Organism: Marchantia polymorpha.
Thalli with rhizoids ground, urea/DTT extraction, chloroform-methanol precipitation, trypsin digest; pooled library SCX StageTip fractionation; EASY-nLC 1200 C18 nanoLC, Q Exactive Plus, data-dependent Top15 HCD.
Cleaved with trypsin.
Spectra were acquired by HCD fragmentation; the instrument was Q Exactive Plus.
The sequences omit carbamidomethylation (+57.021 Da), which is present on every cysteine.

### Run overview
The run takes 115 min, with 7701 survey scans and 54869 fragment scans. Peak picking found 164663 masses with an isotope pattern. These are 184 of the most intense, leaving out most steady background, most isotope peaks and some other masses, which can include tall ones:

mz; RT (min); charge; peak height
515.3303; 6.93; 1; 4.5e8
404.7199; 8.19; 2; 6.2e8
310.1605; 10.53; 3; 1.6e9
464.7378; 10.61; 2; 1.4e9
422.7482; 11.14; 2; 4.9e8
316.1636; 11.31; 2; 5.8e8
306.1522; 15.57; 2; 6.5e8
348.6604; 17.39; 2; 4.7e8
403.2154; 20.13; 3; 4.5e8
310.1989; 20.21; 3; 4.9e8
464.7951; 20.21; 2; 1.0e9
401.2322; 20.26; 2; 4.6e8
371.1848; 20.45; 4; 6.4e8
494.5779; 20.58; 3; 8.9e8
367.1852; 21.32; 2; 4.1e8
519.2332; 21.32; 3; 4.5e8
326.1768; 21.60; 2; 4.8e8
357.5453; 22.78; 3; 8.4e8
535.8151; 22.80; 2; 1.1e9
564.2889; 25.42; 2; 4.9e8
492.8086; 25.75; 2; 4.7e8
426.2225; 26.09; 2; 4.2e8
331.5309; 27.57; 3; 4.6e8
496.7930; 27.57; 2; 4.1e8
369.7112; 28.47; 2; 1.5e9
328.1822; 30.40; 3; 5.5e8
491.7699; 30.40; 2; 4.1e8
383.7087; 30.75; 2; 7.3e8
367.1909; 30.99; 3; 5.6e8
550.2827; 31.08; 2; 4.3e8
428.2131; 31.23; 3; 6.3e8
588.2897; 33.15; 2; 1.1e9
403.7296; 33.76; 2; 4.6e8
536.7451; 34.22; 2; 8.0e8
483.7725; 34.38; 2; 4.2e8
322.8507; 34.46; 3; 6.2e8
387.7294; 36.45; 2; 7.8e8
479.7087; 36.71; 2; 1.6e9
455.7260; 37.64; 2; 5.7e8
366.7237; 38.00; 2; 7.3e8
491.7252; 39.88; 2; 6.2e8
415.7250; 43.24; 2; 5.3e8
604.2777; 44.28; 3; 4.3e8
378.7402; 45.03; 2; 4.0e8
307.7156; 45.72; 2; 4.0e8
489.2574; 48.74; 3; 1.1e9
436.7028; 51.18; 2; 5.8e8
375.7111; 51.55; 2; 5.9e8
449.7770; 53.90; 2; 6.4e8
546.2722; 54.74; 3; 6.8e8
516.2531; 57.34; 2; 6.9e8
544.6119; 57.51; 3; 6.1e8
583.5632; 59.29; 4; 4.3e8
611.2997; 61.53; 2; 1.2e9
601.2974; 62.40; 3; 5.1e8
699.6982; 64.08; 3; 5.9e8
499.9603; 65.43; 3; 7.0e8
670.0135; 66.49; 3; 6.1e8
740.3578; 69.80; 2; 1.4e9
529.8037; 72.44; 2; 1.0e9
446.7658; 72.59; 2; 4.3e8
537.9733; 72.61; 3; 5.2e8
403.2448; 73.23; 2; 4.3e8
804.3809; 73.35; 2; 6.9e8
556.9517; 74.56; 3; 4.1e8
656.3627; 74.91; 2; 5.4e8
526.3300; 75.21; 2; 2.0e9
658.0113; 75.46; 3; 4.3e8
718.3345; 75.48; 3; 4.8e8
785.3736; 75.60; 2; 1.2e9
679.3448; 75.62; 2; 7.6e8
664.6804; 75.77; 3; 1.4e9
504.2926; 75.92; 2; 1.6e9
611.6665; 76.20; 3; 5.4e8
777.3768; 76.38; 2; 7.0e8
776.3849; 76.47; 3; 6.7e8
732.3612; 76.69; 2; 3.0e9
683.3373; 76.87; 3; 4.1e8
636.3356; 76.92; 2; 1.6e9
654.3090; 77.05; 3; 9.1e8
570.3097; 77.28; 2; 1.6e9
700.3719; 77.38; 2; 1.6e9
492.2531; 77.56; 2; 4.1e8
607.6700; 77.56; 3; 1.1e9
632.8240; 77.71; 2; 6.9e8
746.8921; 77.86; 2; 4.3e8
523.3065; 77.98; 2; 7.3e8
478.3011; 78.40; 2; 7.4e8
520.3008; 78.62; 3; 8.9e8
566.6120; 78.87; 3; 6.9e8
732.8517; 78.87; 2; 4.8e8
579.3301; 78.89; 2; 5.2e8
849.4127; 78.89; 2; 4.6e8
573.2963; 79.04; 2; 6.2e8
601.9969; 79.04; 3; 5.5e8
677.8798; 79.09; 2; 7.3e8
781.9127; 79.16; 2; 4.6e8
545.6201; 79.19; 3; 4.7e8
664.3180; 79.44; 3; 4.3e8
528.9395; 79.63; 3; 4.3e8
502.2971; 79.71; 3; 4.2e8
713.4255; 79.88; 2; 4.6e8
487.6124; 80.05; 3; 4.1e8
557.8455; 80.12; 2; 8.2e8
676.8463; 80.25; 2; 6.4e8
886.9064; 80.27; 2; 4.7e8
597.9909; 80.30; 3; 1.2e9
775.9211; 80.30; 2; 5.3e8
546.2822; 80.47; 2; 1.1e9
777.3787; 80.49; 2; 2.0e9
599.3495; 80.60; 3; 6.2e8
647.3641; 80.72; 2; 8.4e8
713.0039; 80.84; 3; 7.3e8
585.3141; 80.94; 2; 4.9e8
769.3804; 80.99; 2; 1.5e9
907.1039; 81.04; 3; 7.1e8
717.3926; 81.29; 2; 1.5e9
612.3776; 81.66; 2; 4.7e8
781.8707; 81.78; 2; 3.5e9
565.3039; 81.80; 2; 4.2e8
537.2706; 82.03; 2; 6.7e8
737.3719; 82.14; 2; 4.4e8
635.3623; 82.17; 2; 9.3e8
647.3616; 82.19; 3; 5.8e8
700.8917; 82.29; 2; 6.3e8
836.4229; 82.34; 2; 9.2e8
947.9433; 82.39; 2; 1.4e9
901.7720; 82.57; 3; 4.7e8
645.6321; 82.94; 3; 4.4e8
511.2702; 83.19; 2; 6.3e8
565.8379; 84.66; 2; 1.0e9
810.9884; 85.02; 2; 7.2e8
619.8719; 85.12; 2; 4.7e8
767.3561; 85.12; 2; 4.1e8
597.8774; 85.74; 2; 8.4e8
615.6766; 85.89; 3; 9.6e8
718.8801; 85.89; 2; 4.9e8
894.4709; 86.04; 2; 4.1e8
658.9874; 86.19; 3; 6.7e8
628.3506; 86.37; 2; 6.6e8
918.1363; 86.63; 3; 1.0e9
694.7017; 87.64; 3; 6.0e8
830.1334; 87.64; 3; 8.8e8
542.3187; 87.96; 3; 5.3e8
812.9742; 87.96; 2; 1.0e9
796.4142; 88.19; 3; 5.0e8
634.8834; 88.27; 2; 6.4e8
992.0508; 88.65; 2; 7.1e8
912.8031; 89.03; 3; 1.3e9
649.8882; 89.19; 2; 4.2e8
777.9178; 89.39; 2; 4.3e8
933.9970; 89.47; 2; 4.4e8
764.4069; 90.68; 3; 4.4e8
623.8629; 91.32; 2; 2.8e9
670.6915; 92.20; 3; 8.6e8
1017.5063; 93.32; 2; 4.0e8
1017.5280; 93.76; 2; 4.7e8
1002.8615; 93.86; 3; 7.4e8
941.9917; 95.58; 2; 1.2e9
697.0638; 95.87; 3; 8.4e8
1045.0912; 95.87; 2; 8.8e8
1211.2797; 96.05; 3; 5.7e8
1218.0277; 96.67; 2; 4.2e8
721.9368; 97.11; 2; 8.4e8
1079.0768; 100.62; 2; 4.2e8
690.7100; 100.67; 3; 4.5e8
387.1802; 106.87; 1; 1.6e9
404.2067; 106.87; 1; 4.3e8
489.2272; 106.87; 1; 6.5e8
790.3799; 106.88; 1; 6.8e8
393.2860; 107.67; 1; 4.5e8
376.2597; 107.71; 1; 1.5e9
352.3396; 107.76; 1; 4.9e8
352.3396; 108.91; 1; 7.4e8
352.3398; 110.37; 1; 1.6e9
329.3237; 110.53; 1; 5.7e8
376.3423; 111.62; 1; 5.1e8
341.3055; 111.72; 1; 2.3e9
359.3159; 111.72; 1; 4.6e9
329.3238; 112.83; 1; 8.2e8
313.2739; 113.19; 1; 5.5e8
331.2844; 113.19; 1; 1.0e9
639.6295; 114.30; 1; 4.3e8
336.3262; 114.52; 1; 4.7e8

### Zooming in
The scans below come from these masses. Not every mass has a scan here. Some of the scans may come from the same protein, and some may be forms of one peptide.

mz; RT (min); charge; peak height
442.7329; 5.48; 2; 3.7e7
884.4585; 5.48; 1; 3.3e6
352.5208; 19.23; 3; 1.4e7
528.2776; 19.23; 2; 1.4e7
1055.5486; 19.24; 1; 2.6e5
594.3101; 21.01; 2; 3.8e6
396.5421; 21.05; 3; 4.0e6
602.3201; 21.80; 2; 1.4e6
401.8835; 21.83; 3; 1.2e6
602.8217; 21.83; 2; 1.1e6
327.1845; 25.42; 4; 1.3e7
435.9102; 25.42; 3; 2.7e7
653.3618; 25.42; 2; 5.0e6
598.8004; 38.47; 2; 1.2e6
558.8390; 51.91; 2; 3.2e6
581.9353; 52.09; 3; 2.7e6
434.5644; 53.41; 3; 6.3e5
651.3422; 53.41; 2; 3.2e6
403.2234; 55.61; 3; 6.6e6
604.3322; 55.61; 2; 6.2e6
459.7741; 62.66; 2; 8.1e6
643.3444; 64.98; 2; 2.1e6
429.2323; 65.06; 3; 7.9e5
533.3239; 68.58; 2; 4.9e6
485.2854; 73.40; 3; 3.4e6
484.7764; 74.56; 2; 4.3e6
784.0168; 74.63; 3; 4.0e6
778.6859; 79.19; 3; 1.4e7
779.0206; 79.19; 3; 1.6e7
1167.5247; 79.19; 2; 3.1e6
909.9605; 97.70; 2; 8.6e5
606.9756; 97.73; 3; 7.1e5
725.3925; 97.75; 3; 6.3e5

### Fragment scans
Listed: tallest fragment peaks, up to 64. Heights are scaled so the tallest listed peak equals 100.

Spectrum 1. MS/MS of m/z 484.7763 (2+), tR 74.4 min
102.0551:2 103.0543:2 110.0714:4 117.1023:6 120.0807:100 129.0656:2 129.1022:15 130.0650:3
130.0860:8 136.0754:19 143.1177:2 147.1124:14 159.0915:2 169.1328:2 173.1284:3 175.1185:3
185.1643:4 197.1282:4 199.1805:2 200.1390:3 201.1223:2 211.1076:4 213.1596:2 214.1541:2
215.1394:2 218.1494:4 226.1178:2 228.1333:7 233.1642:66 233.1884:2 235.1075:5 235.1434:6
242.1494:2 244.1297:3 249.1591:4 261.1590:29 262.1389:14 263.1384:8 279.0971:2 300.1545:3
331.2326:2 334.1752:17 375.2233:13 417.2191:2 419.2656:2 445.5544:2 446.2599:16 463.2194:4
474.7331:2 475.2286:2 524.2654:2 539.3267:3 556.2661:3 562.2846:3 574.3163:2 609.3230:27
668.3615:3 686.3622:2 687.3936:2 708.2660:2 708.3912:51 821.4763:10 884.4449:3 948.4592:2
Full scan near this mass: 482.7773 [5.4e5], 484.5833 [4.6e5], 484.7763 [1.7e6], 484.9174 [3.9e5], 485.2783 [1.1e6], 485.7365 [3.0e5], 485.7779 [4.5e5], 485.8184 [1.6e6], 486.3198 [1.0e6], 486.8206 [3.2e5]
Marked peaks:
* 120.0807 = imm. F
* 129.1022 = y1-H2O+
* 130.0860 = y1-NH3+
* 136.0754 = imm. Y
* 147.1124 = y1+
* 185.1643 = internal LV-CO
* 213.1596 = internal LV
* 233.1642 = a2+
* 235.1075 = internal YA
* 235.1434 = internal VY-CO
* 244.1297 = y2-H2O+
* 261.1590 = b2+
* 262.1389 = y2+
* 263.1384 = internal VY
* 300.1545 = internal ALD
* 334.1752 = internal VYA
* 375.2233 = y3+
* 446.2599 = y4+
* 463.2194 = internal YALD
* 609.3230 = y5+
* 708.3912 = y6+
* 821.4763 = y7+
First choice: FLVYALDK
Assignment confidence: 0.99
Other contenders: none found

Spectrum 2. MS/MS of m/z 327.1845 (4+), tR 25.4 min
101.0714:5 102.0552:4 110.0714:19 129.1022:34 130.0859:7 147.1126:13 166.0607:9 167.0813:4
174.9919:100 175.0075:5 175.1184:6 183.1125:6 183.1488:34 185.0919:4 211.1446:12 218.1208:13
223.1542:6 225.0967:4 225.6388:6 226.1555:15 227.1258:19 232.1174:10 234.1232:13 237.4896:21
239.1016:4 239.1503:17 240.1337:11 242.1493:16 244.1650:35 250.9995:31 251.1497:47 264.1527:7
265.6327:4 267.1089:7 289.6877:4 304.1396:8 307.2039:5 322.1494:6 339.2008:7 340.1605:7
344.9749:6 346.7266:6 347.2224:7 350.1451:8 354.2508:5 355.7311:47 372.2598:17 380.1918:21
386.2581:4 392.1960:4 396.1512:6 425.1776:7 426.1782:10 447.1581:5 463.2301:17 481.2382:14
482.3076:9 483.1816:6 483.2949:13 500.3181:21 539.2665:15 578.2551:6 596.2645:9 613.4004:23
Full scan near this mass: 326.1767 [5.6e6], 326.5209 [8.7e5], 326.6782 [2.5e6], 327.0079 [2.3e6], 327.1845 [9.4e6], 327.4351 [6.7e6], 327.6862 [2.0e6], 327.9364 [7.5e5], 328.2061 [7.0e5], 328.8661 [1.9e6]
Marked peaks:
* 101.0714 = imm. Q
* 102.0552 = imm. E
* 110.0714 = imm. H
* 129.1022 = y1-H2O+
* 130.0859 = y1-NH3+
* 147.1126 = y1+
* 183.1488 = internal PL-CO
* 211.1446 = internal PL
* 223.1542 = a2+
* 226.1555 = y2-H2O+
* 232.1174 = b4-H2O++
* 237.4896 = y6+++
* 242.1493 = y4-NH3++
* 244.1650 = y2+
* 251.1497 = b2+
* 267.1089 = internal HE
* 307.2039 = y5++
* 339.2008 = internal PLQ
* 354.2508 = y3-H2O+
* 355.7311 = y6++
* 372.2598 = y3+
* 380.1918 = b3+
* 463.2301 = b4-H2O+
* 481.2382 = b4+
* 482.3076 = y4-H2O+
* 483.1816 = internal HETD
* 483.2949 = y4-NH3+
* 500.3181 = y4+
* 578.2551 = b5-H2O+
* 596.2645 = b5+
* 613.4004 = y5+
First choice: LHETDPLQKPK
Assignment confidence: 0.99
Other contenders: none found

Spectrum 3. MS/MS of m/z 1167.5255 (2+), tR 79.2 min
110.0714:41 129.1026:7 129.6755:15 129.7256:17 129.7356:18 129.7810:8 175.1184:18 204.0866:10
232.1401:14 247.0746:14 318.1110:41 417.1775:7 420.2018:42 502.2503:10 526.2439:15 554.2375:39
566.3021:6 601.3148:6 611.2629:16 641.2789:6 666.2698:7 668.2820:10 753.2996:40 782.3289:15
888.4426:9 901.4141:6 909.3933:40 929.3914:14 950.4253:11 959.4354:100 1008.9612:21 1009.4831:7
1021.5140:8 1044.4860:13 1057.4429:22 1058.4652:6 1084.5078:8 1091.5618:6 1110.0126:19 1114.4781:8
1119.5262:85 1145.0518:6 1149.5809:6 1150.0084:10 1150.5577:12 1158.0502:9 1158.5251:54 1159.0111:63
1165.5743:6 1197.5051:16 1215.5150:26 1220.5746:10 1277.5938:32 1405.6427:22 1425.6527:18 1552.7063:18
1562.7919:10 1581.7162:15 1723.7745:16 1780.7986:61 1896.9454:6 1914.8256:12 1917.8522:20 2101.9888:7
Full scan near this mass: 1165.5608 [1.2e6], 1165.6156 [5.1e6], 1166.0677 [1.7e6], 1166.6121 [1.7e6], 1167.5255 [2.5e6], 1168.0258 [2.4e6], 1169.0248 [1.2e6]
Marked peaks:
* 110.0714 = imm. H
* 175.1184 = y1+
* 247.0746 = b2+
* 318.1110 = b3+
* 417.1775 = b4+
* 420.2018 = y3+
* 526.2439 = a5+
* 554.2375 = b5+
* 611.2629 = b6+
* 666.2698 = y5+
* 668.2820 = b7+
* 753.2996 = y6+
* 782.3289 = b8+
* 909.3933 = y8+
* 929.3914 = b9+
* 950.4253 = y18-H2O++
* 959.4354 = y18++
* 1008.9612 = y19++
* 1044.4860 = y20++
* 1057.4429 = b10+
* 1110.0126 = y21++
* 1114.4781 = b11+
* 1119.5262 = y10+
* 1158.5251 = precursor-H2O++
* 1159.0111 = precursor-NH3++
* 1197.5051 = b12-H2O+
* 1215.5150 = b12+
* 1220.5746 = y11+
* 1277.5938 = y12+
* 1405.6427 = y13+
* 1425.6527 = b14+
* 1552.7063 = y14+
* 1723.7745 = y16+
* 1780.7986 = y17+
* 1914.8256 = b19+
* 1917.8522 = y18+
First choice: DMAVHGGNFQGTPIGVSMDNMR
Assignment confidence: 0.99
Other contenders: none found

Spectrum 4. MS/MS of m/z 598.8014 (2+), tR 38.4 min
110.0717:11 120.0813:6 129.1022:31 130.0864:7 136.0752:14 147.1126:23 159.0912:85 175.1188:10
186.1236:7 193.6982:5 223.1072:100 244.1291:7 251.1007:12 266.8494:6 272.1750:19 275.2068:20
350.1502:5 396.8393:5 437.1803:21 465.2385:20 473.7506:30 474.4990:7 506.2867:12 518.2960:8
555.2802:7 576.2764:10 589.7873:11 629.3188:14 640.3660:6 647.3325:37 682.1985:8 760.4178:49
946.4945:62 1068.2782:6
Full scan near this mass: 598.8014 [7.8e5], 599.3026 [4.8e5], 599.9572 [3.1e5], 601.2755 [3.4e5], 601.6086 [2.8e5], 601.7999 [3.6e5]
Marked peaks:
* 129.1022 = y1-H2O+
* 130.0864 = y1-NH3+
* 136.0752 = imm. Y
* 147.1126 = y1+
* 159.0912 = imm. W
* 223.1072 = a2+
* 244.1291 = internal DK
* 251.1007 = b2+
* 275.2068 = y2+
* 350.1502 = internal YW
* 437.1803 = b3+
* 465.2385 = y7-NH3++
* 473.7506 = y7++
* 518.2960 = y4+
* 555.2802 = y8++
* 589.7873 = precursor-H2O++
* 629.3188 = y5-H2O+
* 647.3325 = y5+
* 760.4178 = y6+
* 946.4945 = y7+
First choice: SYWIEQDKK
Assignment confidence: 0.99
Other contenders: none found

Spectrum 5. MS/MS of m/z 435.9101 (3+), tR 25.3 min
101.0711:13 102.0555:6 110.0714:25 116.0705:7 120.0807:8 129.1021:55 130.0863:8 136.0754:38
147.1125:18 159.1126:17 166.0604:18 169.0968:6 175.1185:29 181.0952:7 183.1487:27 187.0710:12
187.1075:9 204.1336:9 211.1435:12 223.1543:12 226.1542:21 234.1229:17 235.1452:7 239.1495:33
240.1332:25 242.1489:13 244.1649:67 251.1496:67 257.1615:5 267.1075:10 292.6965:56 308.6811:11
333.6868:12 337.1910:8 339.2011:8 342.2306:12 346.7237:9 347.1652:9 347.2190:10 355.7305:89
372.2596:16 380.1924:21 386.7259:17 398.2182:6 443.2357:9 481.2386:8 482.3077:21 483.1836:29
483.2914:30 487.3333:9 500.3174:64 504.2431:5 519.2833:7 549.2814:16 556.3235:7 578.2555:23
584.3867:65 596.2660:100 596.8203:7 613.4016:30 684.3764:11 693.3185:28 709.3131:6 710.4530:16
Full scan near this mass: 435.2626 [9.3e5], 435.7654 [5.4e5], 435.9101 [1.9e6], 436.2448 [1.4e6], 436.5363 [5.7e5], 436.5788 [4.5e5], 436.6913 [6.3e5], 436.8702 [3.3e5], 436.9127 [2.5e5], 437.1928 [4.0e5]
Same neutral mass as scan 2, at another charge and at about the same time. Shared peaks include that scan's b4+, b5+, y1+, y2+, y3+, y4+, y5+ and y6++.
Marked peaks:
* 101.0711 = imm. Q
* 102.0555 = imm. E
* 110.0714 = imm. H
* 129.1021 = y1-H2O+
* 130.0863 = y1-NH3+
* 147.1125 = y1+
* 183.1487 = internal PL-CO
* 211.1435 = internal PL
* 223.1543 = a2+
* 226.1542 = y2-H2O+
* 242.1489 = y4-NH3++
* 244.1649 = y2+
* 251.1496 = b2+
* 257.1615 = internal QK
* 267.1075 = internal HE
* 339.2011 = internal PLQ
* 347.1652 = b6++
* 347.2190 = y6-NH3++
* 355.7305 = y6++
* 372.2596 = y3+
* 380.1924 = b3+
* 481.2386 = b4+
* 482.3077 = y4-H2O+
* 483.1836 = internal HETD
* 483.2914 = y4-NH3+
* 500.3174 = y4+
* 519.2833 = y9-H2O++
* 578.2555 = b5-H2O+
* 596.2660 = b5+
* 596.8203 = y10++
* 613.4016 = y5+
* 693.3185 = b6+
* 710.4530 = y6+
First choice: LHETDPLQKPK
Assignment confidence: 0.99
Other contenders: none found

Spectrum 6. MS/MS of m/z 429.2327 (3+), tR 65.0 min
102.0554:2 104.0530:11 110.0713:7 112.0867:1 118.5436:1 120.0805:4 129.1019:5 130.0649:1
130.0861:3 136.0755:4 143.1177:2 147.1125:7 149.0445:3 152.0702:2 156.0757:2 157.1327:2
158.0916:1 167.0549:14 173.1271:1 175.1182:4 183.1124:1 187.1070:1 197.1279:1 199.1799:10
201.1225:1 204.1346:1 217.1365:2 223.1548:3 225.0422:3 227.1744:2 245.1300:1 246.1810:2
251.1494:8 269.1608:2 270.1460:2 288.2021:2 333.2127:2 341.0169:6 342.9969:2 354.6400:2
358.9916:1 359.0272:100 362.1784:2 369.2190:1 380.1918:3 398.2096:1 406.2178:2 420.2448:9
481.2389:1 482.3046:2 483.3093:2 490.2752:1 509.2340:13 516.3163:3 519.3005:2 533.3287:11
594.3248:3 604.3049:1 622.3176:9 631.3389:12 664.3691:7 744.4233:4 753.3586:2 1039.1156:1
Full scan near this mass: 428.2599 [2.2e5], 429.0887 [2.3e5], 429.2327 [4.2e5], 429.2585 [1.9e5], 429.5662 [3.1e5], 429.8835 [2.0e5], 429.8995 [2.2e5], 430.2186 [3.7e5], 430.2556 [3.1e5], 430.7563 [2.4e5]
Marked peaks:
* 102.0554 = imm. E
* 104.0530 = imm. M
* 110.0713 = imm. H
* 129.1019 = y1-H2O+
* 130.0861 = y1-NH3+
* 147.1125 = y1+
* 223.1548 = a2+
* 246.1810 = y2+
* 251.1494 = b2+
* 333.2127 = y3+
* 362.1784 = b3-H2O+
* 380.1918 = b3+
* 420.2448 = y4+
* 481.2389 = a4+
* 509.2340 = b4+
* 533.3287 = y5+
* 594.3248 = a5+
* 604.3049 = b5-H2O+
* 622.3176 = b5+
* 664.3691 = y6+
* 753.3586 = b6+
First choice: HLEEIMLSSVK
Assignment confidence: 0.99
Other contenders: none found

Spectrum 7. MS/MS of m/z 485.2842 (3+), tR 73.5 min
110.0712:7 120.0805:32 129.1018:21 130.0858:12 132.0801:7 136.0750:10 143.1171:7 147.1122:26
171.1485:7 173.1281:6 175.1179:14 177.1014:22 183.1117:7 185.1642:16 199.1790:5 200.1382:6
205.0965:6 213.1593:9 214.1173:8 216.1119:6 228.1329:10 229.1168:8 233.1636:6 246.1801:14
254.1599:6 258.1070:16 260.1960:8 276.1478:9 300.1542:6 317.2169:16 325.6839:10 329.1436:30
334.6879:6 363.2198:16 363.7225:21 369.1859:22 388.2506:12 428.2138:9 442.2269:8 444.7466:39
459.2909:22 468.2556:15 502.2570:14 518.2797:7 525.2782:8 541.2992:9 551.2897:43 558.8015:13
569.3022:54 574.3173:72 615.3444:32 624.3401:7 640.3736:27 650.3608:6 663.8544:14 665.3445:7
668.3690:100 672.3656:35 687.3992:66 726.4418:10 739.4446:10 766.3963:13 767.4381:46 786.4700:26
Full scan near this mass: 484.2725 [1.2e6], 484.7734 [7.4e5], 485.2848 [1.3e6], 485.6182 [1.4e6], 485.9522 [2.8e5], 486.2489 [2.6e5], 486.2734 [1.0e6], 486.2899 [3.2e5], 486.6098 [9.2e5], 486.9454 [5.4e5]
Marked peaks:
* 129.1018 = y1-H2O+
* 130.0858 = y1-NH3+
* 147.1122 = y1+
* 185.1642 = internal VL-CO
* 213.1593 = internal VL
* 214.1173 = internal AAA
* 229.1168 = internal LD
* 246.1801 = y2+
* 254.1599 = b2+
* 258.1070 = internal DAA
* 276.1478 = b5-H2O++
* 300.1542 = internal LDA
* 317.2169 = y3+
* 325.6839 = b6-H2O++
* 329.1436 = internal DAAA
* 334.6879 = b6++
* 369.1859 = b3+
* 388.2506 = y4+
* 459.2909 = y5+
* 468.2556 = b4+
* 525.2782 = b10-NH3++
* 551.2897 = b5-H2O+
* 569.3022 = b5+
* 574.3173 = y6+
* 640.3736 = a6+
* 650.3608 = b6-H2O+
* 668.3690 = b6+
* 687.3992 = y7+
* 739.4446 = a7+
* 767.4381 = b7+
* 786.4700 = y8+
First choice: RPDVTVVLDAAAVK
Assignment confidence: 0.85
Other contenders: RPDVTVVLDAAVAK [0.10]
More than one peptide fits the precursor and some of the fragments.

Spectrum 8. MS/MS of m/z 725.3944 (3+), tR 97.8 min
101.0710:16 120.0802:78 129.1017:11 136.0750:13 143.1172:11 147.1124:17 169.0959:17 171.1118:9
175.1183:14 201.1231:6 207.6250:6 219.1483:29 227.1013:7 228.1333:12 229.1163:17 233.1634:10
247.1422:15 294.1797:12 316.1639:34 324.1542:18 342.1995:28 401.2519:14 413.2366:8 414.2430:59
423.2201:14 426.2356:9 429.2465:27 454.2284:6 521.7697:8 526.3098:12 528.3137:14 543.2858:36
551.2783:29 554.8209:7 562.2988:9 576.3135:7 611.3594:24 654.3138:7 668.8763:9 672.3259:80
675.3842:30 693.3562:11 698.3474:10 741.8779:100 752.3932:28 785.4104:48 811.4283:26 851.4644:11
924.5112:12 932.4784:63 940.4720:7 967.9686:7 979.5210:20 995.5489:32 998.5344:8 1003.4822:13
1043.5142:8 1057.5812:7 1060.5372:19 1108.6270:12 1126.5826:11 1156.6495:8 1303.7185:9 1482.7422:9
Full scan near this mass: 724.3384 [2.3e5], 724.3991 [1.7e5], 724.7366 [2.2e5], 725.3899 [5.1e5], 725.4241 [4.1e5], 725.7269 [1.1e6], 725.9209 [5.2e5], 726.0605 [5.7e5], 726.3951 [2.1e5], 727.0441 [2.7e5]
Marked peaks: no assignments
First choice: no confident match

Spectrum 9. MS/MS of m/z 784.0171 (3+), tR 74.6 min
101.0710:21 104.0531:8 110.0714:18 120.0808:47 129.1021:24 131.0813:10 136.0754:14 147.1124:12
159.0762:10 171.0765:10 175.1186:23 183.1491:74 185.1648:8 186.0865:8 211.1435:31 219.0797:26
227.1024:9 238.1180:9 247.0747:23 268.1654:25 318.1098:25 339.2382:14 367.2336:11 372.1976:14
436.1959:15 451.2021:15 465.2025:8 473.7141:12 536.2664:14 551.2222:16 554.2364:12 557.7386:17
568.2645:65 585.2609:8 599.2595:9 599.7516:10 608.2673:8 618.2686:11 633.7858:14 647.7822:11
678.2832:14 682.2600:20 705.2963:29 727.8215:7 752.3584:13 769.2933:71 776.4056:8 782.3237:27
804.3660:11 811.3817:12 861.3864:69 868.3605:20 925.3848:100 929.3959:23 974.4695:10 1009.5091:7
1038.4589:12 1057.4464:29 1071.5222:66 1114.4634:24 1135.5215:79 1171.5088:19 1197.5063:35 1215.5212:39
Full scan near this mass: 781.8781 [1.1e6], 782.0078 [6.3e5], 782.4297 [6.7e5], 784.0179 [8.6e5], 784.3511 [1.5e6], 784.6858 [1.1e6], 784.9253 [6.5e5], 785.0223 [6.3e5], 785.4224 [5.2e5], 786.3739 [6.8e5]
Compared with scan 3, the neutral mass is about 15.99 Da heavier. Shared peaks include scan 3's b3+, b5+, b8+, b9+, b10+, b11+, b12+ and y1+. Moved by the same mass: scan 3's y3+ to 436.1959, y5+ to 682.2600, y6+ to 769.2933, y8+ to 925.3848, y10+ to 1135.5215.
Marked peaks:
* 101.0710 = imm. Q
* 104.0531 = imm. M
* 110.0714 = imm. H
* 120.0808 = imm. F
* 131.0813 = internal GT-CO
* 159.0762 = internal GT
* 175.1186 = y1+
* 183.1491 = internal PI-CO
* 186.0865 = internal QG
* 211.1435 = internal PI
* 219.0797 = a2+
* 247.0747 = b2+
* 268.1654 = internal PIG
* 318.1098 = b3+
* 367.2336 = internal PIGV
* 372.1976 = y3-CH4SO+
* 436.1959 = y3+
* 465.2025 = b9++
* 536.2664 = y10-CH4SO++
* 551.2222 = y4+
* 554.2364 = b5+
* 557.7386 = b11++
* 568.2645 = y10++
* 599.2595 = b12-H2O++
* 599.7516 = b12-NH3++
* 608.2673 = b12++
* 618.2686 = y5-CH4SO+
* 647.7822 = b13-H2O++
* 682.2600 = y5+
* 705.2963 = y6-CH4SO+
* 769.2933 = y6+
* 782.3237 = b8+
* 804.3660 = y7-CH4SO+
* 861.3864 = y16-H2O++
* 868.3605 = y7+
* 925.3848 = y8+
* 929.3959 = b9+
* 974.4695 = y9-CH4SO+
* 1038.4589 = y9+
* 1057.4464 = b10+
* 1071.5222 = y10-CH4SO+
* 1114.4634 = b11+
* 1135.5215 = y10+
* 1197.5063 = b12-H2O+
* 1215.5212 = b12+
First choice: DMAVHGGNFQGTPIGVSMDNM[+15.9949]R
Assignment confidence: 0.99
Other contenders: none found

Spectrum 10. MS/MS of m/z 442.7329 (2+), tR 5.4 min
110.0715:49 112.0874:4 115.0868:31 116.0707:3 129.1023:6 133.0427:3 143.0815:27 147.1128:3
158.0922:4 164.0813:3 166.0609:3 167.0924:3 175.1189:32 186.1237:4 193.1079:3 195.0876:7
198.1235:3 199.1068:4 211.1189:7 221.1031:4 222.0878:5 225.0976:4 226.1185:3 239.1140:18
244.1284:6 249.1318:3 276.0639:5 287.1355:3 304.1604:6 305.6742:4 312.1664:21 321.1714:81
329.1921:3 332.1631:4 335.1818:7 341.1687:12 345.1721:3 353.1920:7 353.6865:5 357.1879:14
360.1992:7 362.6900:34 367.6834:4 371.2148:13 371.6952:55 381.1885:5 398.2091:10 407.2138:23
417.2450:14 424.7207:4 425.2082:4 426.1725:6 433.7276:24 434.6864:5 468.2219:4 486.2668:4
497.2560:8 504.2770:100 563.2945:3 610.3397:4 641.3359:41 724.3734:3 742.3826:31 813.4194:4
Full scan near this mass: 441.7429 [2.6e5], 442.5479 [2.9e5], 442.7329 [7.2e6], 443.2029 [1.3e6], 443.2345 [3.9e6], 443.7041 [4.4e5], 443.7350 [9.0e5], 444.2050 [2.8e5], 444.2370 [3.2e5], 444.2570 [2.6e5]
Marked peaks:
* 110.0715 = imm. H
* 112.0874 = imm. R-NH3
* 115.0868 = a2+
* 143.0815 = b2+
* 158.0922 = y1-NH3+
* 175.1189 = y1+
* 211.1189 = internal TH-CO
* 221.1031 = internal TH-H2O
* 225.0976 = internal HS
* 226.1185 = b3-H2O+
* 239.1140 = internal TH
* 244.1284 = b3+
* 287.1355 = y2-NH3+
* 304.1604 = y2+
* 312.1664 = y5-H2O++
* 321.1714 = y5++
* 353.1920 = a4+
* 362.6900 = y6-H2O++
* 371.6952 = y6++
* 381.1885 = b4+
* 398.2091 = y7-H2O++
* 407.2138 = y7++
* 417.2450 = y3+
* 433.7276 = precursor-H2O++
* 468.2219 = b5+
* 486.2668 = y4-H2O+
* 504.2770 = y4+
* 563.2945 = b6-H2O+
* 641.3359 = y5+
* 724.3734 = y6-H2O+
* 742.3826 = y6+
* 813.4194 = y7+
First choice: AATHSIER
Assignment confidence: 0.99
Other contenders: none found

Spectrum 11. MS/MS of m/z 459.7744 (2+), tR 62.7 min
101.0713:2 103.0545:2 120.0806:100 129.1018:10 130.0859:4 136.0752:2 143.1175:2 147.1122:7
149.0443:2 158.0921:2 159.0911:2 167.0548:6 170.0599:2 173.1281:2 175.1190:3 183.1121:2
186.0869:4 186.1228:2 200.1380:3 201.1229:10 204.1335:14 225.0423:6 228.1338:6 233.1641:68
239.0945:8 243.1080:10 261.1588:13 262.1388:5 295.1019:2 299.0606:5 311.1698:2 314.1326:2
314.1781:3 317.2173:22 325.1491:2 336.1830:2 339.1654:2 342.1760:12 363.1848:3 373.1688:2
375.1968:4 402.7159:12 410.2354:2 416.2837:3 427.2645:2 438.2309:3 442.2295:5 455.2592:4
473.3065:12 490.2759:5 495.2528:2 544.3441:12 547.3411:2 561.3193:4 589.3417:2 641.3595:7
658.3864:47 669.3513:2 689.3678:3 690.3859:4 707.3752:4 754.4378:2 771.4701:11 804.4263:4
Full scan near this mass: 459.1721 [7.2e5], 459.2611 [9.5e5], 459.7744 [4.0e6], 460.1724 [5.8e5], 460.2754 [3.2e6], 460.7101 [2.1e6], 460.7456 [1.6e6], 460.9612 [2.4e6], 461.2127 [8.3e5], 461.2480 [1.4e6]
Marked peaks:
* 120.0806 = imm. F
* 129.1018 = y1-H2O+
* 130.0859 = y1-NH3+
* 147.1122 = y1+
* 158.0921 = internal NA-CO
* 186.0869 = internal NA
* 186.1228 = y2-H2O+
* 200.1380 = internal LN-CO
* 204.1335 = y2+
* 228.1338 = internal LN
* 233.1641 = a2+
* 243.1080 = internal NAG
* 261.1588 = b2+
* 317.2173 = y3+
* 342.1760 = internal NAGV
* 416.2837 = y4+
* 473.3065 = y5+
* 544.3441 = y6+
* 641.3595 = y7-NH3+
* 658.3864 = y7+
* 771.4701 = y8+
First choice: FLNAGVLGK
Assignment confidence: 0.85
Other contenders: FLNAGVIGK [0.10]
Mass alone cannot separate the I and L versions.

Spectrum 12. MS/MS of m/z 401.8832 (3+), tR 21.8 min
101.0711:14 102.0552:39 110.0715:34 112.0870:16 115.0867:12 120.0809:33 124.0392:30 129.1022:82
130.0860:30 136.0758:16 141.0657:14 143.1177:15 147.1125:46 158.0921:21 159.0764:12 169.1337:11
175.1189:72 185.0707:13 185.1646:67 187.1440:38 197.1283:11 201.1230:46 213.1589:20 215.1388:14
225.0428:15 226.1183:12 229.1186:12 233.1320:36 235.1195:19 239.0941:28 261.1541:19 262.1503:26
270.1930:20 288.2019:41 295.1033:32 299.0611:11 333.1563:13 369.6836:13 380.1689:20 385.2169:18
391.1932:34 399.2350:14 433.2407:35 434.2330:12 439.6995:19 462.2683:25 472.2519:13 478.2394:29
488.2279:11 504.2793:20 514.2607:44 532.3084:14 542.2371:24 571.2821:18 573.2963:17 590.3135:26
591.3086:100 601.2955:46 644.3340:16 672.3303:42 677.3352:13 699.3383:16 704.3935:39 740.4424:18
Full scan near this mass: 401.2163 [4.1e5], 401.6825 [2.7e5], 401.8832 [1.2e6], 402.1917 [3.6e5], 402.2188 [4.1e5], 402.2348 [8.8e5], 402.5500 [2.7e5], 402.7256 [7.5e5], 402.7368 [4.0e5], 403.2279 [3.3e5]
Marked peaks:
* 102.0552 = imm. E
* 112.0870 = imm. R-NH3
* 129.1022 = y1-H2O+
* 130.0860 = y1-NH3+
* 147.1125 = y1+
* 261.1541 = y2+
* 270.1930 = b2+
* 385.2169 = b3+
* 433.2407 = y4+
* 472.2519 = b4+
* 532.3084 = y5+
* 573.2963 = a5+
* 601.2955 = b5+
* 644.3340 = a6+
* 672.3303 = b6+
First choice: RLDSEAVTANK
Assignment confidence: 0.99
Other contenders: none found

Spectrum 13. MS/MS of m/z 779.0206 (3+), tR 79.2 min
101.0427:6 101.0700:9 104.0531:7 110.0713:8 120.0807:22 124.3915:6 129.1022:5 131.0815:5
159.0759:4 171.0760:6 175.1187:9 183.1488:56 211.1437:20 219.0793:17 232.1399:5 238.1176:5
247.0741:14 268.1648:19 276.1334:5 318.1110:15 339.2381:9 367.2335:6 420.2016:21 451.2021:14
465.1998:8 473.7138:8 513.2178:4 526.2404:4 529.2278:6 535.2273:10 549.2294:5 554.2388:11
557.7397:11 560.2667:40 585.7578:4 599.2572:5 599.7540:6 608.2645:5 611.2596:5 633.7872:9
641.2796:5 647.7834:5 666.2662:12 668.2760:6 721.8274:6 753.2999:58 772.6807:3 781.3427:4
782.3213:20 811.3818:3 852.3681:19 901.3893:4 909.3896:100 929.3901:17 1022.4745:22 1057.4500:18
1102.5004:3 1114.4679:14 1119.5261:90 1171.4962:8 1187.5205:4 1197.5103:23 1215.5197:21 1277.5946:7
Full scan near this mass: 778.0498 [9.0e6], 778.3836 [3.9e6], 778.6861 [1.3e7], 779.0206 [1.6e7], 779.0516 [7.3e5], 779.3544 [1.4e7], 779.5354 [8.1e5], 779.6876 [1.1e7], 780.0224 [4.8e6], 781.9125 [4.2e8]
Marked peaks:
* 101.0700 = imm. Q
* 104.0531 = imm. M
* 110.0713 = imm. H
* 120.0807 = imm. F
* 131.0815 = internal GT-CO
* 159.0759 = internal GT
* 175.1187 = y1+
* 183.1488 = internal PI-CO
* 211.1437 = internal PI
* 219.0793 = a2+
* 247.0741 = b2+
* 268.1648 = internal PIG
* 276.1334 = internal FQ
* 318.1110 = b3+
* 367.2335 = internal PIGV
* 420.2016 = y3+
* 465.1998 = b9++
* 526.2404 = a5+
* 529.2278 = b10++
* 535.2273 = y4+
* 549.2294 = b11-NH3++
* 554.2388 = b5+
* 557.7397 = b11++
* 560.2667 = y10++
* 599.2572 = b12-H2O++
* 599.7540 = b12-NH3++
* 608.2645 = b12++
* 611.2596 = b6+
* 647.7834 = b13-H2O++
* 666.2662 = y5+
* 668.2760 = b7+
* 753.2999 = y6+
* 772.6807 = precursor-H2O+++
* 782.3213 = b8+
* 852.3681 = y7+
* 909.3896 = y8+
* 929.3901 = b9+
* 1022.4745 = y9+
* 1057.4500 = b10+
* 1102.5004 = y10-NH3+
* 1114.4679 = b11+
* 1119.5261 = y10+
* 1187.5205 = a12+
* 1197.5103 = b12-H2O+
* 1215.5197 = b12+
* 1277.5946 = y12+
First choice: DMAVHGGNFQGTPIGVSMDNMR as its M+1 isotope
Assignment confidence: 0.99
Other contenders: none found

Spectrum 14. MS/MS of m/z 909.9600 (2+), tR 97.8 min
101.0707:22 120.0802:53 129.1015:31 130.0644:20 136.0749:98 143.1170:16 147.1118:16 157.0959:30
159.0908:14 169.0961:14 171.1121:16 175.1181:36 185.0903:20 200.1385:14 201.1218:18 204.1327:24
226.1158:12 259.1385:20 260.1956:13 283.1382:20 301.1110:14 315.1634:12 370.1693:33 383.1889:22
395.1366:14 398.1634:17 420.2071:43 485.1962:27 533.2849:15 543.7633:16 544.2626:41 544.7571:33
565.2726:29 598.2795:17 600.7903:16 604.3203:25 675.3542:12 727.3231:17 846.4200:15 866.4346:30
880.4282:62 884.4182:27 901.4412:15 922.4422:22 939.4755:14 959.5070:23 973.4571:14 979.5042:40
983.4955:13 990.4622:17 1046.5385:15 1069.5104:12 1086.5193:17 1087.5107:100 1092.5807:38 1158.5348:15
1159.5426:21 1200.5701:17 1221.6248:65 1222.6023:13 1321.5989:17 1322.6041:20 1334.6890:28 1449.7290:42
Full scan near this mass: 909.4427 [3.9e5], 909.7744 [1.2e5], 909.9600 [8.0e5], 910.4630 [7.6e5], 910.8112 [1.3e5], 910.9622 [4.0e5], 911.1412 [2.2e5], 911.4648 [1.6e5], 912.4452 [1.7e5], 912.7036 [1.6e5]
Marked peaks:
* 101.0707 = imm. Q
* 120.0802 = imm. F
* 129.1015 = y1-H2O+
* 147.1118 = y1+
* 157.0959 = a2+
* 185.0903 = b2+
* 201.1218 = internal IS
* 204.1327 = y2+
* 283.1382 = internal PGQ
* 301.1110 = internal GQD
* 315.1634 = y3-H2O+
* 370.1693 = b4+
* 398.1634 = internal PGQD
* 420.2071 = y4+
* 485.1962 = b5+
* 533.2849 = y5+
* 598.2795 = b6+
* 604.3203 = y6+
* 727.3231 = b7+
* 866.4346 = y16++
* 880.4282 = y8+
* 901.4412 = precursor-NH3++
* 922.4422 = b9-NH3+
* 939.4755 = b9+
* 979.5042 = y9+
* 1069.5104 = b10-NH3+
* 1086.5193 = b10+
* 1092.5807 = y10+
* 1221.6248 = y11+
* 1334.6890 = y12+
* 1449.7290 = y13+
First choice: SPGQDIELVFEAISEGK
Assignment confidence: 0.99
Other contenders: none found

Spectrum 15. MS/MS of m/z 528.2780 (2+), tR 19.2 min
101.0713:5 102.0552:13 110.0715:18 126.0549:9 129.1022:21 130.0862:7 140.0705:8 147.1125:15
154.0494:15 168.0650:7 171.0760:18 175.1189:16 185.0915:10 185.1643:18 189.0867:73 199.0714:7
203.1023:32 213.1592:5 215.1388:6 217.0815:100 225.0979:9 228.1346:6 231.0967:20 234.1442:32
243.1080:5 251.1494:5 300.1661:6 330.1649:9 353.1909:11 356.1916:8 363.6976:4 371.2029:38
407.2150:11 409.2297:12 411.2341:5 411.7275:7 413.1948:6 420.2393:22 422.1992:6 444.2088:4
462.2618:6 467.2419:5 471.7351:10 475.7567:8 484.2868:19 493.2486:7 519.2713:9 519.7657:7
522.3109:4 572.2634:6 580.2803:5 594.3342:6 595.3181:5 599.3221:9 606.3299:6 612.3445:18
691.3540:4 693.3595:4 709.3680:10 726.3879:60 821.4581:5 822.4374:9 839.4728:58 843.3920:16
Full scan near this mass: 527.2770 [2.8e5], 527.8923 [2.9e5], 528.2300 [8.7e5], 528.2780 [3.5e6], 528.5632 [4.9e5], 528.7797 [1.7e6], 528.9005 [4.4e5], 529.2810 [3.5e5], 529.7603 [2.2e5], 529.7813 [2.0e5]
Marked peaks:
* 101.0713 = imm. Q
* 102.0552 = imm. E
* 110.0715 = imm. H
* 129.1022 = y1-H2O+
* 130.0862 = y1-NH3+
* 147.1125 = y1+
* 189.0867 = a2+
* 199.0714 = b2-H2O+
* 217.0815 = b2+
* 225.0979 = internal HS
* 228.1346 = internal LN
* 234.1442 = y2+
* 243.1080 = internal NQ
* 251.1494 = internal LH
* 330.1649 = b3+
* 353.1909 = y3-H2O+
* 356.1916 = internal LNQ
* 363.6976 = y6++
* 371.2029 = y3+
* 411.2341 = y7-H2O++
* 411.7275 = y7-NH3++
* 420.2393 = y7++
* 444.2088 = b4+
* 475.7567 = y8-H2O++
* 484.2868 = y4+
* 493.2486 = internal NQLH
* 519.2713 = precursor-H2O++
* 519.7657 = precursor-NH3++
* 572.2634 = b5+
* 594.3342 = y5-H2O+
* 595.3181 = y5-NH3+
* 612.3445 = y5+
* 709.3680 = y6-NH3+
* 726.3879 = y6+
* 821.4581 = y7-H2O+
* 822.4374 = y7-NH3+
* 839.4728 = y7+
First choice: SELNQLHSK
Assignment confidence: 0.99
Other contenders: none found

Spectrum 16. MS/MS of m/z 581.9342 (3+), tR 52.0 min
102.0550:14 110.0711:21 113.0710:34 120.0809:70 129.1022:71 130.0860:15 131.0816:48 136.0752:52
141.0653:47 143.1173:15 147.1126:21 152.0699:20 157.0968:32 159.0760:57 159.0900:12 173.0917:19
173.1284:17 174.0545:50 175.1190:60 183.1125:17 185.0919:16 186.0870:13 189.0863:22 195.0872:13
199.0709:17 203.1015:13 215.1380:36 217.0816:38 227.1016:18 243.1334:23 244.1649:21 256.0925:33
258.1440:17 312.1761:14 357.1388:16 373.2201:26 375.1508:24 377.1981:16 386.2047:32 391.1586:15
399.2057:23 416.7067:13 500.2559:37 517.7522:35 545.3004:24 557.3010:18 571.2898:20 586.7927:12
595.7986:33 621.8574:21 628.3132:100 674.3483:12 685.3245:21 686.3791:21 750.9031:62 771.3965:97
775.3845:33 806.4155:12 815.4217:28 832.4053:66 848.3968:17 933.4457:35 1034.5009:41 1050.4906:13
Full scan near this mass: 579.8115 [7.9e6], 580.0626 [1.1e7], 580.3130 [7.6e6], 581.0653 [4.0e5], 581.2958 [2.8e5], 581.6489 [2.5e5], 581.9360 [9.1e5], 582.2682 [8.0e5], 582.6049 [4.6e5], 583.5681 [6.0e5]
Marked peaks: no assignments
First choice: none found

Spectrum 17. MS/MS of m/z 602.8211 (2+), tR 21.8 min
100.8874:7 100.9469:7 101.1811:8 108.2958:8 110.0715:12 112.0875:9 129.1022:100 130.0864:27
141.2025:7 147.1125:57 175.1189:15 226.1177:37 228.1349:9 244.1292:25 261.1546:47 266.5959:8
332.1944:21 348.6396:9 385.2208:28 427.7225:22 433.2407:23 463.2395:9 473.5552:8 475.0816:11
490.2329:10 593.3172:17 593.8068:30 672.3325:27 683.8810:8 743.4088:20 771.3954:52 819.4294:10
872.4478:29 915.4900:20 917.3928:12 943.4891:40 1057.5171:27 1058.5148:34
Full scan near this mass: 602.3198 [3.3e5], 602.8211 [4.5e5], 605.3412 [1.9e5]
Marked peaks:
* 112.0875 = imm. R-NH3
* 129.1022 = y1-H2O+
* 130.0864 = y1-NH3+
* 147.1125 = y1+
* 244.1292 = y2-NH3+
* 261.1546 = y2+
* 332.1944 = y3+
* 385.2208 = b3+
* 427.7225 = b8-H2O++
* 433.2407 = y4+
* 463.2395 = b9-H2O++
* 593.3172 = precursor-H2O++
* 593.8068 = precursor-NH3++
* 672.3325 = b6+
* 743.4088 = a7+
* 771.3954 = b7+
* 819.4294 = y8+
* 872.4478 = b8+
* 915.4900 = a9+
* 943.4891 = b9+
* 1057.5171 = b10+
* 1058.5148 = b10+ isotope
First choice: RLDSEAVTANK as its M+1 isotope
Assignment confidence: 0.99
Other contenders: none found

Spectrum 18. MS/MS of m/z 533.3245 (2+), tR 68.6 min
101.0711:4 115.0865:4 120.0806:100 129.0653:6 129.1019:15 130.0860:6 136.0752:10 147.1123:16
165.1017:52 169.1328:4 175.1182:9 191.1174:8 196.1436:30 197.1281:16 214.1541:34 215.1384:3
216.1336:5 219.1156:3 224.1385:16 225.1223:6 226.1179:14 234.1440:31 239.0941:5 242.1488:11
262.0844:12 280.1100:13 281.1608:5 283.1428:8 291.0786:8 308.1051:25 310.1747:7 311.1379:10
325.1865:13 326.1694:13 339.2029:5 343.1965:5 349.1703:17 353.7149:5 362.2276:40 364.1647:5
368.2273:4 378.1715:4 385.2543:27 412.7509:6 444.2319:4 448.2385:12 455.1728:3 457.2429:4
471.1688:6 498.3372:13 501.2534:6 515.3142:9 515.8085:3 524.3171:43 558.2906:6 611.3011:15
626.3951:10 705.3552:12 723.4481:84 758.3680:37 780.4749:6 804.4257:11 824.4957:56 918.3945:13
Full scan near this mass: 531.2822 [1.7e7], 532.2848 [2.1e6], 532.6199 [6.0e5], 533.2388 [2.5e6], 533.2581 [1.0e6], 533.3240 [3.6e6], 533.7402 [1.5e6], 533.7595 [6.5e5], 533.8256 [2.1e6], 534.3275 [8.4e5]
Marked peaks:
* 101.0711 = a1+
* 175.1182 = y1+
* 197.1281 = internal IT-H2O
* 214.1541 = a2+
* 215.1384 = internal IT
* 224.1385 = b2-H2O+
* 225.1223 = b2-NH3+
* 226.1179 = internal PQ
* 242.1488 = b2+
* 325.1865 = b3-H2O+
* 326.1694 = b3-NH3+
* 339.2029 = internal PQL
* 343.1965 = b3+
* 353.7149 = y6-NH3++
* 362.2276 = y6++
* 368.2273 = y3-NH3+
* 385.2543 = y3+
* 412.7509 = y7++
* 498.3372 = y4+
* 524.3171 = precursor-H2O++
* 626.3951 = y5+
* 723.4481 = y6+
* 824.4957 = y7+
First choice: QITPQLPLR
Assignment confidence: 0.99
Other contenders: none found
Further peaks fit a co-eluting peptide: FCFYVDSK (2+, m/z 533.24): y1+ 147.1123, y2+ 234.1440, b2+ 308.1051, y3+ 349.1703, y4+ 448.2385, b3+ 455.1728, y5+ 611.3011, y6+ 758.3680, y7+ 918.3945

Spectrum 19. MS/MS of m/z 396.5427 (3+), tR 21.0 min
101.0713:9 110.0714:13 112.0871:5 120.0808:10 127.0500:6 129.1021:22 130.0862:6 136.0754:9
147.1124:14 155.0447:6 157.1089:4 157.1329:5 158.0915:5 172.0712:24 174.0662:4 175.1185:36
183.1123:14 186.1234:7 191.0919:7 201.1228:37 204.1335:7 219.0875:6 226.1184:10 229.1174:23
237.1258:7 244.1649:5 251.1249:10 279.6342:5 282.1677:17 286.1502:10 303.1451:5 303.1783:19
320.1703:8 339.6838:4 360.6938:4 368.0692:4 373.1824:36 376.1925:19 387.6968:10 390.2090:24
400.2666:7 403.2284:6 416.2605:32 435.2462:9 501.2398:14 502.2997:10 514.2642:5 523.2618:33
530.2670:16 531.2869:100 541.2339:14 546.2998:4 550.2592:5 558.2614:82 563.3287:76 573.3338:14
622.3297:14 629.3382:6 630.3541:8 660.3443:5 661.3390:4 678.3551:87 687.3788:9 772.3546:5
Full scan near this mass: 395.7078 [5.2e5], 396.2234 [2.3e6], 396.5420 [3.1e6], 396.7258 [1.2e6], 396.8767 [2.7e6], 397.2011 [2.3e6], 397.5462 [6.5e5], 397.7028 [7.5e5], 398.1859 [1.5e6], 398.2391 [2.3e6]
Marked peaks:
* 101.0713 = imm. Q
* 112.0871 = imm. R-NH3
* 157.1089 = y1-H2O+
* 158.0915 = y1-NH3+
* 175.1185 = y1+
* 251.1249 = b4++
* 279.6342 = b5++
* 286.1502 = y2-NH3+
* 303.1783 = y2+
* 373.1824 = b3+
* 416.2605 = y3+
* 501.2398 = b4+
* 514.2642 = y4-NH3+
* 530.2670 = a5+
* 531.2869 = y4+
* 541.2339 = b5-NH3+
* 558.2614 = b5+
* 630.3541 = y5+
* 687.3788 = y6+
* 772.3546 = b7+
First choice: RTDQGVDLQR
Assignment confidence: 0.99
Other contenders: none found

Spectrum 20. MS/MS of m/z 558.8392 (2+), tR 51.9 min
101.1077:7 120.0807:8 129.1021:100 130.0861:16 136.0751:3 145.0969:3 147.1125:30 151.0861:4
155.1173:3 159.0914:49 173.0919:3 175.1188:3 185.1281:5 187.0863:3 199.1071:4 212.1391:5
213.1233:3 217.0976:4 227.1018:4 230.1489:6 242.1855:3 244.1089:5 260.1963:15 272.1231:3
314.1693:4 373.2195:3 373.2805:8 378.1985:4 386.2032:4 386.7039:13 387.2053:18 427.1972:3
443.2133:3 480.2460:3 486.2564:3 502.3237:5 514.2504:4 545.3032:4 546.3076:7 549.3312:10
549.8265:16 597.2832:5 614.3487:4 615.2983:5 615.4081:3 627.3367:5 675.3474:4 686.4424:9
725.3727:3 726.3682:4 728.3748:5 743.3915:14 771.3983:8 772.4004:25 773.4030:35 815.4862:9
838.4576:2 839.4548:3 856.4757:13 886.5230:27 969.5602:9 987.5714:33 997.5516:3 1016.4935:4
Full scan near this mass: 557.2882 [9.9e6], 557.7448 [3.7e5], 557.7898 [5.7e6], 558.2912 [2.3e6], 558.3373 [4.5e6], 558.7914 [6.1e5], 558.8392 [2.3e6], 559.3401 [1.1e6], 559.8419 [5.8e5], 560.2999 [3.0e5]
Marked peaks:
* 101.1077 = a1+
* 129.1021 = y1-H2O+
* 130.0861 = y1-NH3+
* 147.1125 = y1+
* 212.1391 = b2-H2O+
* 213.1233 = b2-NH3+
* 230.1489 = b2+
* 242.1855 = y2-H2O+
* 260.1963 = y2+
* 272.1231 = internal AEA
* 314.1693 = internal EAL
* 373.2805 = y3+
* 443.2133 = internal EALE
* 502.3237 = y4+
* 549.3312 = precursor-H2O++
* 549.8265 = precursor-NH3++
* 614.3487 = b6+
* 615.4081 = y5+
* 686.4424 = y6+
* 726.3682 = b7-NH3+
* 743.3915 = b7+
* 815.4862 = y7+
* 838.4576 = b8-H2O+
* 839.4548 = b8-NH3+
* 856.4757 = b8+
* 886.5230 = y8+
* 969.5602 = b9+
* 987.5714 = y9+
First choice: KTAEALEILK as its M+1 isotope
Assignment confidence: 0.99
Other contenders: none found

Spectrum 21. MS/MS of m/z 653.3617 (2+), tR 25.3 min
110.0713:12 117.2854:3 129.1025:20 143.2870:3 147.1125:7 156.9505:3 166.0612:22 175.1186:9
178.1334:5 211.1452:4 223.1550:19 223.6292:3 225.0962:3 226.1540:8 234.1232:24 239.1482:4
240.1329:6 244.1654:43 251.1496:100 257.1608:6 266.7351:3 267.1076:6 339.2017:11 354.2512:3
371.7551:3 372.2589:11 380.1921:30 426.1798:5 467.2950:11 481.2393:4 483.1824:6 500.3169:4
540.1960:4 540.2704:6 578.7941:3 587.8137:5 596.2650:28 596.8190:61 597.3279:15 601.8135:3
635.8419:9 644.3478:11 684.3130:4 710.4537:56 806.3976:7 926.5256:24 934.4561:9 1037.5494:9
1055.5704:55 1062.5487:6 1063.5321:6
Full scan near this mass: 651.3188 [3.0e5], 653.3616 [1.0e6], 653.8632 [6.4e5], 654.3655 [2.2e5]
Same neutral mass as scan 2, in a different charge state and at about the same time. The peaks in common include scan 2's b2+, b3+, b4+, b5+, y1+, y2+, y3+ and y4+.
Marked peaks:
* 110.0713 = imm. H
* 129.1025 = y1-H2O+
* 147.1125 = y1+
* 211.1452 = internal PL
* 223.1550 = a2+
* 226.1540 = y2-H2O+
* 244.1654 = y2+
* 251.1496 = b2+
* 257.1608 = internal QK
* 267.1076 = internal HE
* 339.2017 = internal PLQ
* 354.2512 = y3-H2O+
* 372.2589 = y3+
* 380.1921 = b3+
* 467.2950 = internal PLQK
* 481.2393 = b4+
* 483.1824 = internal HETD
* 500.3169 = y4+
* 587.8137 = y10-H2O++
* 596.2650 = b5+
* 596.8190 = y10++
* 644.3478 = precursor-H2O++
* 710.4537 = y6+
* 806.3976 = b7+
* 926.5256 = y8+
* 934.4561 = b8+
* 1055.5704 = y9+
* 1062.5487 = b9+
First choice: LHETDPLQKPK
Assignment confidence: 0.99
Other contenders: none found

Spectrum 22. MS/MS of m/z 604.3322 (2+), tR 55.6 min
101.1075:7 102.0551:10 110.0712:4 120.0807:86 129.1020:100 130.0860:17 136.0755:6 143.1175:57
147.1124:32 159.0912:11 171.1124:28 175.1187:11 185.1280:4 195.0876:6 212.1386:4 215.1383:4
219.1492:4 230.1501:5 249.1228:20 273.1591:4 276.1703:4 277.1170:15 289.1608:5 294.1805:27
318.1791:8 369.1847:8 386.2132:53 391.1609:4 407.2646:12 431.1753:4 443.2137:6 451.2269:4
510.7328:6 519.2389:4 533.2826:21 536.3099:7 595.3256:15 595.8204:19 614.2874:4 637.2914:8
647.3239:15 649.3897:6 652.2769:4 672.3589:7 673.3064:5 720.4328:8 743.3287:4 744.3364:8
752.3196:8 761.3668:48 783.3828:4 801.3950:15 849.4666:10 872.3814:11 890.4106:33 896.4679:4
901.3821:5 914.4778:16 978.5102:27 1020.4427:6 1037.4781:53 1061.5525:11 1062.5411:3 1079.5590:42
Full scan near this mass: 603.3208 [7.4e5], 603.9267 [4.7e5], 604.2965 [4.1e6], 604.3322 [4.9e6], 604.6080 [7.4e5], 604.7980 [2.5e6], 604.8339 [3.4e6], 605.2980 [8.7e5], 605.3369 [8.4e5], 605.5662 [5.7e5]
Marked peaks:
* 101.1075 = a1+
* 102.0551 = imm. E
* 120.0807 = imm. F
* 129.1020 = y1-H2O+
* 130.0860 = y1-NH3+
* 147.1124 = y1+
* 212.1386 = b2-H2O+
* 230.1501 = b2+
* 276.1703 = y2-H2O+
* 294.1805 = y2+
* 407.2646 = y3+
* 431.1753 = internal TEEA
* 443.2137 = internal EEAI
* 536.3099 = y4+
* 595.3256 = precursor-H2O++
* 595.8204 = precursor-NH3++
* 649.3897 = y5+
* 672.3589 = b6+
* 720.4328 = y6+
* 783.3828 = b7-H2O+
* 801.3950 = b7+
* 849.4666 = y7+
* 896.4679 = b8-H2O+
* 914.4778 = b8+
* 978.5102 = y8+
* 1061.5525 = b9+
* 1062.5411 = y9-NH3+
* 1079.5590 = y9+
First choice: KTEEAIEIFK
Assignment confidence: 0.99
Other contenders: none found
Further peaks fit a co-eluting peptide: AVFENNFPNR (2+, m/z 604.30): b2+ 171.1124, y1+ 175.1187, y2+ 289.1608, b3+ 318.1791, y3+ 386.2132, y4+ 533.2826, y5+ 647.3239, y6+ 761.3668, y7+ 890.4106, y8+ 1037.4781

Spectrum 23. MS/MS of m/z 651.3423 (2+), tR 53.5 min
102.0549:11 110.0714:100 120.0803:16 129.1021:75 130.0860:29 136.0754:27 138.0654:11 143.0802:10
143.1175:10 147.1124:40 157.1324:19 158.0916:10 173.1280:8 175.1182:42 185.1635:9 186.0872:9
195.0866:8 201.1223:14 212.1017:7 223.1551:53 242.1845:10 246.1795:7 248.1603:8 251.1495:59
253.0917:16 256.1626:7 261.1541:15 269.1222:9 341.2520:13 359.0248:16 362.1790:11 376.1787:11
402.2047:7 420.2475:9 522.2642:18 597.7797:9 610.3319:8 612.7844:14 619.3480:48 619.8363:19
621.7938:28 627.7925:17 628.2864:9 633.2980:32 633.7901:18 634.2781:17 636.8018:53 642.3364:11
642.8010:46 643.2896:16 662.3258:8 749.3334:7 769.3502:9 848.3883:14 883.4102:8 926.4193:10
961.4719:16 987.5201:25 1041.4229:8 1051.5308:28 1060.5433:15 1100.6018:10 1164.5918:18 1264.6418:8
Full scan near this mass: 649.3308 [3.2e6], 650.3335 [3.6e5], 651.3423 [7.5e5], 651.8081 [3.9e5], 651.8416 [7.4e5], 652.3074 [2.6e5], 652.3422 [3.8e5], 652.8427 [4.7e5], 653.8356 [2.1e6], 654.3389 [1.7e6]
Against scan 6, this peptide measures about 15.99 Da heavier. Shared peaks include that scan's b2+, y1+, y2+ and y4+. Moved by the same mass: scan 6's b6+ to 769.3502.
Marked peaks:
* 102.0549 = imm. E
* 110.0714 = imm. H
* 129.1021 = y1-H2O+
* 130.0860 = y1-NH3+
* 147.1124 = y1+
* 223.1551 = a2+
* 246.1795 = y2+
* 251.1495 = b2+
* 362.1790 = b3-H2O+
* 376.1787 = b6-H2O++
* 420.2475 = y4+
* 642.3364 = precursor-H2O++
* 769.3502 = b6+
* 1051.5308 = y9+
First choice: HLEEIM[+15.9949]LSSVK
Assignment confidence: 0.99
Other contenders: none found

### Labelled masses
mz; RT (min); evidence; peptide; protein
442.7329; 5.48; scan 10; AATHSIER; Phenylalanine ammonia-lyase (A0AAF6B9R2)
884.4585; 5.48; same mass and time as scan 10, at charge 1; AATHSIER; Phenylalanine ammonia-lyase (A0AAF6B9R2)
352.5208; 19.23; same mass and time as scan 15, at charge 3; SELNQLHSK; Prefoldin subunit 2 (A0A176WHI8)
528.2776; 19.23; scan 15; SELNQLHSK; Prefoldin subunit 2 (A0A176WHI8)
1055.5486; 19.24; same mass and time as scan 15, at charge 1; SELNQLHSK; Prefoldin subunit 2 (A0A176WHI8)
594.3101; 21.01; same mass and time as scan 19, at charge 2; RTDQGVDLQR; Phenylalanine ammonia-lyase (A0AAF6B9R2)
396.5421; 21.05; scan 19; RTDQGVDLQR; Phenylalanine ammonia-lyase (A0AAF6B9R2)
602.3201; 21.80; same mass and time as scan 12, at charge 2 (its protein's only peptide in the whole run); RLDSEAVTANK; TCHQD class glutathione S-transferase (A0A176WKB0) (rests on one peptide)
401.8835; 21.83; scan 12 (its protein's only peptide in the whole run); RLDSEAVTANK; TCHQD class glutathione S-transferase (A0A176WKB0) (rests on one peptide)
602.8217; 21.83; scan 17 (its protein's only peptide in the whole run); RLDSEAVTANK as its M+1 isotope; TCHQD class glutathione S-transferase (A0A176WKB0) (rests on one peptide)
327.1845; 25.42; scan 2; LHETDPLQKPK; Phenylalanine ammonia-lyase (A0AAF6B9R2)
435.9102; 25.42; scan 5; LHETDPLQKPK; Phenylalanine ammonia-lyase (A0AAF6B9R2)
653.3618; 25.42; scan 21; LHETDPLQKPK; Phenylalanine ammonia-lyase (A0AAF6B9R2)
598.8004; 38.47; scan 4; SYWIEQDKK; CRAL-TRIO domain-containing protein (A0A176VKE8)
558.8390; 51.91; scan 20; KTAEALEILK as its M+1 isotope; a variant or close relative of Phenylalanine ammonia-lyase (A0AAF6B9R2)
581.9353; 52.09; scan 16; unlabelled; -
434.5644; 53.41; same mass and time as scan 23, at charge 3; HLEEIM[+15.9949]LSSVK; a variant or close relative of Phenylalanine ammonia-lyase (A0AAF6B9R2)
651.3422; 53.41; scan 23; HLEEIM[+15.9949]LSSVK; a variant or close relative of Phenylalanine ammonia-lyase (A0AAF6B9R2)
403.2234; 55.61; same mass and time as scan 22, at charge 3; KTEEAIEIFK; Phenylalanine ammonia-lyase (A0AAF6B9R2)
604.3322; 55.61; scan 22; KTEEAIEIFK; Phenylalanine ammonia-lyase (A0AAF6B9R2)
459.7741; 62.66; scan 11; FLNAGVLGK; Phenylalanine ammonia-lyase (A0AAF6B9R2)
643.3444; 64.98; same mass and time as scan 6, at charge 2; HLEEIMLSSVK; a variant or close relative of Phenylalanine ammonia-lyase (A0AAF6B9R2)
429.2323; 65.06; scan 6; HLEEIMLSSVK; a variant or close relative of Phenylalanine ammonia-lyase (A0AAF6B9R2)
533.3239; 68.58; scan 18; QITPQLPLR; Phenylalanine ammonia-lyase (A0AAF6B9R2)
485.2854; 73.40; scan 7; RPDVTVVLDAAAVK; a variant or close relative of Phenylalanine ammonia-lyase (A0AAF6B9R2)
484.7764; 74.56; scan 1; FLVYALDK; CRAL-TRIO domain-containing protein (A0A176VKE8)
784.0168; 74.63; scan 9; DMAVHGGNFQGTPIGVSMDNM[+15.9949]R; Phenylalanine ammonia-lyase (A0AAF6B9R2)
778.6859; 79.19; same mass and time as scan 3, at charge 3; DMAVHGGNFQGTPIGVSMDNMR; Phenylalanine ammonia-lyase (A0AAF6B9R2)
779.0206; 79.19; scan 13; DMAVHGGNFQGTPIGVSMDNMR as its M+1 isotope; Phenylalanine ammonia-lyase (A0AAF6B9R2)
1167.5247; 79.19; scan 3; DMAVHGGNFQGTPIGVSMDNMR; Phenylalanine ammonia-lyase (A0AAF6B9R2)
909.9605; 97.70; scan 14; SPGQDIELVFEAISEGK; a variant or close relative of Phenylalanine ammonia-lyase (A0AAF6B9R2)
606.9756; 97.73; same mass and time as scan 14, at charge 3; SPGQDIELVFEAISEGK; a variant or close relative of Phenylalanine ammonia-lyase (A0AAF6B9R2)
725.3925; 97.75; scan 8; unlabelled; -

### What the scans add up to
- Scans 1 and 4: 2 peptides of CRAL-TRIO domain-containing protein (AXG93_3960s1370, A0A176VKE8). These scans cover residues 181-189 and 214-221 of its 354 residues.
- Scans 2, 3, 5, 6, 7, 9, 10, 11, 13, 14, 18, 19, 20, 21, 22 and 23: 11 peptides of Phenylalanine ammonia-lyase (Mp_4g14110, A0AAF6B9R2) or of its close relatives.